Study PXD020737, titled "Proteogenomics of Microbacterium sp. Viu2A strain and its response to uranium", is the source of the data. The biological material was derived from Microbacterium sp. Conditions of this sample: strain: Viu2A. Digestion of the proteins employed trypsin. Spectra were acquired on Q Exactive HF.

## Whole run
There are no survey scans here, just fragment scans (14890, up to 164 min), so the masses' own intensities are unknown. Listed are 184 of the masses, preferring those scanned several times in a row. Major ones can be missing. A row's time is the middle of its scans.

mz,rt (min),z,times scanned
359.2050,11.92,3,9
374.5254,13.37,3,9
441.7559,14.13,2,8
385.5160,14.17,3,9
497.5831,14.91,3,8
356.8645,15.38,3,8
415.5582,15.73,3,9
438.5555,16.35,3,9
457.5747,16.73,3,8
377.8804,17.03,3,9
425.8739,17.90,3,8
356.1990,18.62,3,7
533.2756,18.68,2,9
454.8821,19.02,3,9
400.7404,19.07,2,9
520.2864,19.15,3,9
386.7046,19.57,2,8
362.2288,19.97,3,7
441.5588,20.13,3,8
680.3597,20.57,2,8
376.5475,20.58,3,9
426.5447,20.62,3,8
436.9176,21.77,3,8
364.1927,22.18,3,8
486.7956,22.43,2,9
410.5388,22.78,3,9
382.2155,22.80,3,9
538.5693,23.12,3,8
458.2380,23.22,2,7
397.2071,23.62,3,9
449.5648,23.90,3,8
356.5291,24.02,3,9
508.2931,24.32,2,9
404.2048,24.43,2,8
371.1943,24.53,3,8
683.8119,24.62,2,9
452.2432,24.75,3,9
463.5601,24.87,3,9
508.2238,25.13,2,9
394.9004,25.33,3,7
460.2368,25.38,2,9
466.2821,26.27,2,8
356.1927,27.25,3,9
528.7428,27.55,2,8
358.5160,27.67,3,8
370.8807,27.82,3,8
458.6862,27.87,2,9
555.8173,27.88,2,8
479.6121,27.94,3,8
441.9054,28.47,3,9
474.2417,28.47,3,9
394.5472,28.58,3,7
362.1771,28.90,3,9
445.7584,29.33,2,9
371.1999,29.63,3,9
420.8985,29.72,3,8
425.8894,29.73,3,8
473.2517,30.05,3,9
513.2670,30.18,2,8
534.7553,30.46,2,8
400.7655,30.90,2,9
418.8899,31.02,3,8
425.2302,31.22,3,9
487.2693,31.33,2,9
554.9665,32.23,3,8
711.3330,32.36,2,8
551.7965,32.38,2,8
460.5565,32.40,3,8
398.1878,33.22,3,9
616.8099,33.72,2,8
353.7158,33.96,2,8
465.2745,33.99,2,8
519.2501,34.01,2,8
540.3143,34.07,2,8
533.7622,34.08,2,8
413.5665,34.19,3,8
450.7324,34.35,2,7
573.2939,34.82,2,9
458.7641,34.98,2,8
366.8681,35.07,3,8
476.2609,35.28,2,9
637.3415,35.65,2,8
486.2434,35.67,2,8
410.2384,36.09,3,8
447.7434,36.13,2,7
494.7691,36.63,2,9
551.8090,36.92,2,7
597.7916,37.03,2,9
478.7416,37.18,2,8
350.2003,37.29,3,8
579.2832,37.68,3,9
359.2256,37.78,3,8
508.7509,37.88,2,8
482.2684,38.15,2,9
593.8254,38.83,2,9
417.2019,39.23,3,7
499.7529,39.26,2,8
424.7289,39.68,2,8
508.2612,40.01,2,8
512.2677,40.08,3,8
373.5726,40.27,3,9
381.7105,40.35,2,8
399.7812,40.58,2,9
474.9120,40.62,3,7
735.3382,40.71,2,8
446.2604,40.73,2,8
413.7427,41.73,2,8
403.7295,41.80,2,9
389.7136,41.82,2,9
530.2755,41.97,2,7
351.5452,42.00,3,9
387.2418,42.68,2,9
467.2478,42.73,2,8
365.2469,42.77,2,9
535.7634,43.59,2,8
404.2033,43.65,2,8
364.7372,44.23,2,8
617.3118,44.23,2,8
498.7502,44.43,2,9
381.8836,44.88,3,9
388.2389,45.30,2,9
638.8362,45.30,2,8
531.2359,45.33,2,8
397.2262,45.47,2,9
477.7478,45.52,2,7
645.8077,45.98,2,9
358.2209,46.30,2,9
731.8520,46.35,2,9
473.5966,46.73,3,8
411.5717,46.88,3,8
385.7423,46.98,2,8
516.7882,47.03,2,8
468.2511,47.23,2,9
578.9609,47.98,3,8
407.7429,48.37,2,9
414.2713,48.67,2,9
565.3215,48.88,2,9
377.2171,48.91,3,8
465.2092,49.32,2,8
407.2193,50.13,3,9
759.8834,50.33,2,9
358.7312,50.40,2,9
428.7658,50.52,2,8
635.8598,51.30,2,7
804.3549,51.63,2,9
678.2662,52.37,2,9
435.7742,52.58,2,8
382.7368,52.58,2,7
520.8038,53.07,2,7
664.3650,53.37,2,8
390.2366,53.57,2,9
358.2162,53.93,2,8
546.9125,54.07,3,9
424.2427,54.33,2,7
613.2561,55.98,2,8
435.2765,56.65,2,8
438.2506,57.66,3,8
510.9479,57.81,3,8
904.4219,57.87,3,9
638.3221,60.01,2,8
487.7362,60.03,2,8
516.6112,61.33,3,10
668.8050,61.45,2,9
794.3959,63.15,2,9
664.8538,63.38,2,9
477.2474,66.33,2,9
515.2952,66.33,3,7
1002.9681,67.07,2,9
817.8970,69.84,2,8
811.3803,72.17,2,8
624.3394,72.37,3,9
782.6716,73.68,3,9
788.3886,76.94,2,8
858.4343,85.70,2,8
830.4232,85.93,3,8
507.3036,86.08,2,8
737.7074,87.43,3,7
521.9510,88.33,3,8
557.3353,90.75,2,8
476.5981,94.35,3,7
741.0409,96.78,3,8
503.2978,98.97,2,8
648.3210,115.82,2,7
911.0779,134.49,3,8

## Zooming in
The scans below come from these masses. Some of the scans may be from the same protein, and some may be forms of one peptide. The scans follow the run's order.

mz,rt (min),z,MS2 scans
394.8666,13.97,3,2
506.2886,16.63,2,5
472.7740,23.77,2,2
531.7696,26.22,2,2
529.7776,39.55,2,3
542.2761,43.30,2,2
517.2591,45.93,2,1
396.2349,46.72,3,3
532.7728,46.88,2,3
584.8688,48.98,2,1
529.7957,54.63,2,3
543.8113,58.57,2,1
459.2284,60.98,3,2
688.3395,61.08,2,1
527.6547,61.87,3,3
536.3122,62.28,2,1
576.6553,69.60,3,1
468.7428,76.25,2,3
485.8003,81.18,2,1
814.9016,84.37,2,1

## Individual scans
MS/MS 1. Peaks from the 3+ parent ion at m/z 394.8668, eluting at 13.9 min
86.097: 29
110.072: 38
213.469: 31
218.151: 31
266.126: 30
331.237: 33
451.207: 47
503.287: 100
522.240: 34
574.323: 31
What each peak is:
- y2+, 218.151
- y3+, 331.237
- y5+, 503.287
- y6+, 574.323
- b2+, 266.126
- b5+, 451.207
- b6+, 522.240
- imm. L/I, 86.097
- imm. H, 110.072
Assignment: HQAGGASAGDLAK
Confidence in the match: near certain
Competing matches: n/a

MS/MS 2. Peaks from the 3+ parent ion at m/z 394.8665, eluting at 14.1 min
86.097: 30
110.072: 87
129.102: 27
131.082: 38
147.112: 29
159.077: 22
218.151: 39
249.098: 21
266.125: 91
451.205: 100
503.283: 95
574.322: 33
Same precursor as scan 1 and at about the same time. Recurring here: scan 1's b2+, b5+, y2+, y5+ and y6+.
What each peak is:
- y1+, 147.112
- y2+, 218.151
- y5+, 503.283
- y6+, 574.322
- b2+, 266.125
- b5+, 451.205
- y1-H2O+, 129.102
- b2-NH3+, 249.098
- AS-CO internal, 131.082
- AS internal, 159.077
- imm. L/I, 86.097
- imm. H, 110.072
Assignment: HQAGGASAGDLAK
Confidence in the match: near certain
Competing matches: n/a

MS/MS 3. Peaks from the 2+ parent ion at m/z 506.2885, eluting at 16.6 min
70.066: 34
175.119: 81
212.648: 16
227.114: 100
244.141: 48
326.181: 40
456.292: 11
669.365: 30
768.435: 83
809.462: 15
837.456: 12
What each peak is:
- y1+, 175.119
- y4+, 456.292
- y7+, 768.435
- b2+, 244.141
- b6+, 669.365
- b8+, 837.456
- y3-NH3+, 326.181
- b2-NH3+, 227.114
- a8+, 809.462
- imm. P, 70.066
Assignment: SRPNTLPAR
Confidence in the match: near certain
Competing matches: n/a

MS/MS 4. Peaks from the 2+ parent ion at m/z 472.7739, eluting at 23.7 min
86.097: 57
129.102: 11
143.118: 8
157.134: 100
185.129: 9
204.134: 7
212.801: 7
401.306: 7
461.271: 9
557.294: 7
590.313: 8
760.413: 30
What each peak is:
- y2+, 204.134
- y4+, 461.271
- y5+, 590.313
- y7+, 760.413
- b2+, 185.129
- y1-H2O+, 129.102
- a2+, 157.134
- imm. L/I, 86.097
Assignment: ALGLEKEGK
Confidence in the match: near certain
Competing matches: n/a

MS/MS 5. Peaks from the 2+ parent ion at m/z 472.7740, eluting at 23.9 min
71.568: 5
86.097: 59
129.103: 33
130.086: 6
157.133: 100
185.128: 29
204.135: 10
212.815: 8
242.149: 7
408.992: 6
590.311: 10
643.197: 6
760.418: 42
Same precursor as scan 4 and at about the same time. Shared peaks include that scan's b2+, y2+, y5+ and y7+.
What each peak is:
- y2+, 204.135
- y5+, 590.311
- y7+, 760.418
- b2+, 185.128
- b3+, 242.149
- y1-H2O+, 129.103
- y1-NH3+, 130.086
- a2+, 157.133
- imm. L/I, 86.097
Assignment: ALGLEKEGK
Confidence in the match: near certain
Competing matches: n/a

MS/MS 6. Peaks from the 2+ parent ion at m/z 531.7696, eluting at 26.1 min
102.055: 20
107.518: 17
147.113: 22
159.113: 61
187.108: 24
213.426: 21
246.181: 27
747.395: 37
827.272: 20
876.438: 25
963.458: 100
What each peak is:
- y1+, 147.113
- y2+, 246.181
- y7+, 747.395
- y8+, 876.438
- y9+, 963.458
- b2+, 187.108
- a2+, 159.113
- imm. E, 102.055
Assignment: VSEDGTVEVK
Confidence in the match: near certain
Competing matches: n/a

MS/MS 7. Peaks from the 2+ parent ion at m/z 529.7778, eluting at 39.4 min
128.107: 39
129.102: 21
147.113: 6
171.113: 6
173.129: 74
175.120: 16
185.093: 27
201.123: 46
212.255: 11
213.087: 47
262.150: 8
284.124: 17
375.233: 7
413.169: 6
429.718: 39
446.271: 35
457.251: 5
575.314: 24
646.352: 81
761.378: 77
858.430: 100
What each peak is:
- y1+, 175.120
- y2+, 262.150
- y3+, 375.233
- y4+, 446.271
- y5+, 575.314
- y6+, 646.352
- y7+, 761.378
- y8+, 858.430
- y8++, 429.718
- b2+, 201.123
- a2+, 173.129
- PD-CO internal, 185.093
- PD internal, 213.087
- PDA internal, 284.124
- PDAE internal, 413.169
Assignment: VTPDAEALSR
Confidence in the match: near certain
Competing matches: n/a

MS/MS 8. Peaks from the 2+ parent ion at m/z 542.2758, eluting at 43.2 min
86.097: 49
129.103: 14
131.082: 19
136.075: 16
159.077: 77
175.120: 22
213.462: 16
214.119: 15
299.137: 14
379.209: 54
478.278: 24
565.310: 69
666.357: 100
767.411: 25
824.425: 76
What each peak is:
- y1+, 175.120
- y3+, 379.209
- y4+, 478.278
- y5+, 565.310
- y6+, 666.357
- y7+, 767.411
- y8+, 824.425
- b2+, 159.077
- b4-H2O+, 299.137
- a2+, 131.082
Assignment: TGTGTTSVFGR
Confidence in the match: near certain
Competing matches: n/a

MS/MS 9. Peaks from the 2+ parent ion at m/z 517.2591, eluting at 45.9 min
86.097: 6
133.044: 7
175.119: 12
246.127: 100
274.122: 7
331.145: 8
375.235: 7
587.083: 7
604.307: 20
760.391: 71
What each peak is:
- y1+, 175.119
- y3+, 375.235
- y5+, 604.307
- y7+, 760.391
- b2+, 274.122
- b3+, 331.145
- a1+, 133.044
- a2+, 246.127
- imm. L/I, 86.097
Assignment: C[+57.0215]IGVNDSLR
Confidence in the match: near certain
Competing matches: n/a

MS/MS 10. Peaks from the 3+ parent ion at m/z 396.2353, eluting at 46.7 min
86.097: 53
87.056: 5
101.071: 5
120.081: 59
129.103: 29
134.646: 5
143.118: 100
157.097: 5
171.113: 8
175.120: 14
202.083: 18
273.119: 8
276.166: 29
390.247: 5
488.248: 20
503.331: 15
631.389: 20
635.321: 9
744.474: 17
What each peak is:
- y1+, 175.120
- y3+, 390.247
- y4+, 503.331
- y5+, 631.389
- y6+, 744.474
- b2+, 171.113
- a2+, 143.118
- NS internal, 202.083
- NSA internal, 273.119
- imm. L/I, 86.097
- imm. N, 87.056
- imm. Q, 101.071
Assignment: GINSALQLSKR
Confidence in the match: near certain
Competing matches: n/a

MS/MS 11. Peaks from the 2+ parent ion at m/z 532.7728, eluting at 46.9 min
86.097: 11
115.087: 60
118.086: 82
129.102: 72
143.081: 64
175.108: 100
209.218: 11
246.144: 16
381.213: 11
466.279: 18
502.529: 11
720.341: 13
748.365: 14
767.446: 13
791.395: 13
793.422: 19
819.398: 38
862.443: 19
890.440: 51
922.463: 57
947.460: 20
What each peak is:
- y1+, 118.086
- y2+, 175.108
- y3+, 246.144
- y7+, 793.422
- y8+, 922.463
- b2+, 143.081
- b6+, 720.341
- b7+, 819.398
- b8+, 890.440
- b9+, 947.460
- a2+, 115.087
- a8+, 862.443
Assignment: AAEYREVAGV
Confidence in the match: near certain
Competing matches: n/a

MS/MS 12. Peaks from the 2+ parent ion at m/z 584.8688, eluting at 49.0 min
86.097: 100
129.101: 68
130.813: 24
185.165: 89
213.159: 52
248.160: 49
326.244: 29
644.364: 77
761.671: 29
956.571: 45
What each peak is:
- y2+, 248.160
- y6+, 644.364
- y9+, 956.571
- b2+, 213.159
- b3+, 326.244
- y1-H2O+, 129.101
- a2+, 185.165
- imm. L/I, 86.097
Assignment: VLLAKPAIDTK
Confidence in the match: very likely
Competing matches: n/a

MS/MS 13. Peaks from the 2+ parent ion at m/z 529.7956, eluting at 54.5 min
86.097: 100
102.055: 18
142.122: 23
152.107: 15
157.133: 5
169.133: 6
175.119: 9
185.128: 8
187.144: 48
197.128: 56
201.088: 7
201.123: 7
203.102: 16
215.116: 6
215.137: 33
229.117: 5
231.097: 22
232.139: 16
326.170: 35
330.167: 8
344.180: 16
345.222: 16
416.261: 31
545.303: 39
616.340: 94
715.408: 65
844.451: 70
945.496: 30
What each peak is:
- y1+, 175.119
- y2+, 232.139
- y3+, 345.222
- y4+, 416.261
- y5+, 545.303
- y6+, 616.340
- y7+, 715.408
- y8+, 844.451
- y9+, 945.496
- b2+, 215.137
- b3+, 344.180
- y2-NH3+, 215.116
- b2-H2O+, 197.128
- b3-H2O+, 326.170
- a2+, 187.144
- AI-CO internal, 157.133
- AI internal, 185.128
- AE internal, 201.088
- EV-CO internal, 201.123
- TE-CO internal, 203.102
- EV internal, 229.117
- TE internal, 231.097
- TEV internal, 330.167
- imm. L/I, 86.097
- imm. E, 102.055
Assignment: LTEVAEAIGR
Confidence in the match: near certain
Competing matches: n/a

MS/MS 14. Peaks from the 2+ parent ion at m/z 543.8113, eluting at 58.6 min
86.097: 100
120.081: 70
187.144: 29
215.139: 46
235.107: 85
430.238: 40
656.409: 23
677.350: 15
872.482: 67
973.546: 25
What each peak is:
- y4+, 430.238
- y6+, 656.409
- y8+, 872.482
- b2+, 215.139
- a2+, 187.144
- imm. L/I, 86.097
Assignment: LTSEILGTPR
Confidence in the match: very likely
Competing matches: n/a

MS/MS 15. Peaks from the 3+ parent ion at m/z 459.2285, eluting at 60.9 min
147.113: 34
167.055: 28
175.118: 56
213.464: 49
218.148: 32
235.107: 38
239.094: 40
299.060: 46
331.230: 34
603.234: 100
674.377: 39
What each peak is:
- y1+, 147.113
- y2+, 218.148
- y3+, 331.230
- y6+, 674.377
- b5+, 603.234
Assignment: DSREDVDDILAK
Confidence in the match: very likely
Competing matches: n/a

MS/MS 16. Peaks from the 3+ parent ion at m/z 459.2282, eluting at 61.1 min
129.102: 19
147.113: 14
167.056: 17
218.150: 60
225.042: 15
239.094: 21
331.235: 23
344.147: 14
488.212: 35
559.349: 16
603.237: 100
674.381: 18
Same precursor as scan 15 and at about the same time. Recurring here: scan 15's b5+, y1+, y2+, y3+ and y6+.
What each peak is:
- y1+, 147.113
- y2+, 218.150
- y3+, 331.235
- y5+, 559.349
- y6+, 674.381
- b4+, 488.212
- b5+, 603.237
- y1-H2O+, 129.102
- EDV internal, 344.147
Assignment: DSREDVDDILAK
Confidence in the match: near certain
Competing matches: n/a

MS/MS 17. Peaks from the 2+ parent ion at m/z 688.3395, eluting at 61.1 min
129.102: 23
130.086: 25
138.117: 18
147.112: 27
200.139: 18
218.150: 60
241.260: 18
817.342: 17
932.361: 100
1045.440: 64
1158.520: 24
What each peak is:
- y1+, 147.112
- y2+, 218.150
- b7+, 817.342
- b8+, 932.361
- b9+, 1045.440
- b10+, 1158.520
- y1-H2O+, 129.102
- y1-NH3+, 130.086
- y2-H2O+, 200.139
Assignment: DSREDVDDILAK
Confidence in the match: very likely
Competing matches: n/a

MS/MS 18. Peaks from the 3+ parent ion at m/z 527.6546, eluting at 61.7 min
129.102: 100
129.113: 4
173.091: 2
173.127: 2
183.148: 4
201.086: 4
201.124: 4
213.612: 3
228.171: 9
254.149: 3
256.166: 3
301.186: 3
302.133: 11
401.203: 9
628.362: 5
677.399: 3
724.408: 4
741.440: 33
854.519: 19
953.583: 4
What each peak is:
- y3+, 301.186
- y7+, 741.440
- y8+, 854.519
- y9+, 953.583
- y13++, 677.399
- b2+, 228.171
- b6+, 628.362
- y1-H2O+, 129.102
- y7-NH3+, 724.408
- TAE internal, 302.133
- VTAE internal, 401.203
- imm. R, 129.113
Assignment: VKVTAEVIGNLRGPK
Confidence in the match: very likely
Competing matches: n/a

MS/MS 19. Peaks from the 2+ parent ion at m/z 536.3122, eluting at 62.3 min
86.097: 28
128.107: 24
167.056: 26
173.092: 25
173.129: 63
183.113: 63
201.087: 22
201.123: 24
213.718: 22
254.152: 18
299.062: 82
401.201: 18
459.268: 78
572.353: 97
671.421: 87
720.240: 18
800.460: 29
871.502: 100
What each peak is:
- y4+, 459.268
- y5+, 572.353
- y6+, 671.421
- y7+, 800.460
- y8+, 871.502
- b2+, 201.123
- b4+, 401.201
- b2-H2O+, 183.113
- b3-H2O+, 254.152
- a2+, 173.129
- TA internal, 173.092
- AE internal, 201.087
- imm. L/I, 86.097
Assignment: VTAEVIGNLR
Confidence in the match: near certain
Competing matches: n/a

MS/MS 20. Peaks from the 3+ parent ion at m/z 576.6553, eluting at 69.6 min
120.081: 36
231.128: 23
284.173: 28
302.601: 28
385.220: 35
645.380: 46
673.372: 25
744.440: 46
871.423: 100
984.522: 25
What each peak is:
- y2+, 284.173
- y3+, 385.220
- y5+, 645.380
- y6+, 744.440
- b8+, 871.423
- b9+, 984.522
- imm. F, 120.081
Assignment: QLRDEGTAIVFITHK
Confidence in the match: very likely
Competing matches: n/a

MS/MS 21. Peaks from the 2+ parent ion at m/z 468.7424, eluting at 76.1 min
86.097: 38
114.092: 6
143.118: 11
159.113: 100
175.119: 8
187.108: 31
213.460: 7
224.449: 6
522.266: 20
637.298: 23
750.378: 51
What each peak is:
- y1+, 175.119
- y4+, 522.266
- y5+, 637.298
- y6+, 750.378
- b2+, 187.108
- a2+, 159.113
- imm. L/I, 86.097
Assignment: SVLDEFAR
Confidence in the match: near certain
Competing matches: n/a

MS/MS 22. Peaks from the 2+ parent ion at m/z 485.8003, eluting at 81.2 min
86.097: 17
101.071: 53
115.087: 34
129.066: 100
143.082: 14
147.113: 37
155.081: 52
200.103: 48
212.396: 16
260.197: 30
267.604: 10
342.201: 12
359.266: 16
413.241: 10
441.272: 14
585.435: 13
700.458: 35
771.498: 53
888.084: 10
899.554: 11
What each peak is:
- y1+, 147.113
- y2+, 260.197
- y3+, 359.266
- y5+, 585.435
- y6+, 700.458
- y7+, 771.498
- y9+, 899.554
- b2+, 129.066
- b3+, 200.103
- y9-H2O++, 441.272
- a2+, 101.071
- AA-CO internal, 115.087
- AA internal, 143.082
- DLL internal, 342.201
- ADLL internal, 413.241
- imm. L/I, 86.097
Assignment: AGAADLLVIK
Confidence in the match: near certain
Competing matches: n/a

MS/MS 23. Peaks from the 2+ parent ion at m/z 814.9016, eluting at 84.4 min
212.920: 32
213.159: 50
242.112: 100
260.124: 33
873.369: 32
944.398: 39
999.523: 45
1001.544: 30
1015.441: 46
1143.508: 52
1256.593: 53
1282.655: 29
What each peak is:
- y6+, 873.369
- y7+, 944.398
- y8+, 1015.441
- y9+, 1143.508
- y10+, 1256.593
- b3+, 260.124
- b3-H2O+, 242.112
Assignment: STALLQAAYNYEER
Confidence in the match: very likely
Competing matches: n/a

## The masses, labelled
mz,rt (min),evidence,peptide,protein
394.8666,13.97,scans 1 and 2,HQAGGASAGDLAK,DNA repair ATPase (A0A4Y4B9R2)
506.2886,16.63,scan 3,SRPNTLPAR,ctaD1
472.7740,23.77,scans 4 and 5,ALGLEKEGK,Iron-siderophore ABC transporter substrate-binding protein (A0AAJ6APB2)
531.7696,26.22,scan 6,VSEDGTVEVK,DNA repair ATPase (A0A4Y4B9R2)
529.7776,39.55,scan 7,VTPDAEALSR,O-succinylbenzoate synthase (A0ACD4B8Q7)
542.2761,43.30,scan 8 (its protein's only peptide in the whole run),TGTGTTSVFGR,thyA (rests on one peptide)
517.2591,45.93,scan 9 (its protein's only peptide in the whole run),C[+57.0215]IGVNDSLR,CBS domain-containing protein (A0ACD4B471) (rests on one peptide)
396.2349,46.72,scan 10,GINSALQLSKR,nrdE
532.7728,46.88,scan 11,AAEYREVAGV,pyrF
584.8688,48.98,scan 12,VLLAKPAIDTK,Thymidine kinase (A0AAD3ZZB1)
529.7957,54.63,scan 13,LTEVAEAIGR,purK
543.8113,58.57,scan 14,LTSEILGTPR,FAD-dependent oxidoreductase (A0A4Y4B4L3)
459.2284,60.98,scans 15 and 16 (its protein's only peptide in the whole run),DSREDVDDILAK,Glyoxalase (A0AAD3X2W0) (rests on one peptide)
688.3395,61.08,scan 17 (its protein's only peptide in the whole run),DSREDVDDILAK,Glyoxalase (A0AAD3X2W0) (rests on one peptide)
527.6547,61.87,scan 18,VKVTAEVIGNLRGPK,rplU
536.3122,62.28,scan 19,VTAEVIGNLR,rplU
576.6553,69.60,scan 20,QLRDEGTAIVFITHK,ABC transporter ATP-binding protein (A0ACD4B9D9)
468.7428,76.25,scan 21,SVLDEFAR,ABC transporter ATP-binding protein (A0ACD4B9D9)
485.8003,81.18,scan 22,AGAADLLVIK,O-succinylbenzoate synthase (A0ACD4B8Q7)
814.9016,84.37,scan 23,STALLQAAYNYEER,Thymidine kinase (A0AAD3ZZB1)

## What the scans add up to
- Scans 1, 2 and 6: 2 peptides of DNA repair ATPase (MLI01_19190, A0A4Y4B9R2, Microbacterium maritypicum). These scans cover residues 50-59 and 100-112 of its 450 residues.
- Scans 7 and 22: 2 peptides of O-succinylbenzoate synthase (NMQ05_03795, A0ACD4B8Q7, Microbacterium maritypicum). These scans cover residues 205-214 and 291-300 of its 327 residues.
- Scans 12 and 23: 2 peptides of Thymidine kinase (F6W70_03535, A0AAD3ZZB1, Microbacterium maritypicum). These scans cover residues 16-29 and 33-43 of its 217 residues.
- Scans 18 and 19: 2 peptides of 50S ribosomal protein L21 (rplU, A0ACD4BAA8, Microbacterium maritypicum). These scans cover residues 57-71 of its 102 residues.
- Scans 20 and 21: 2 peptides of ABC transporter ATP-binding protein (NMQ05_06235, A0ACD4B9D9, Microbacterium maritypicum). These scans cover residues 184-198 and 373-380 of its 504 residues.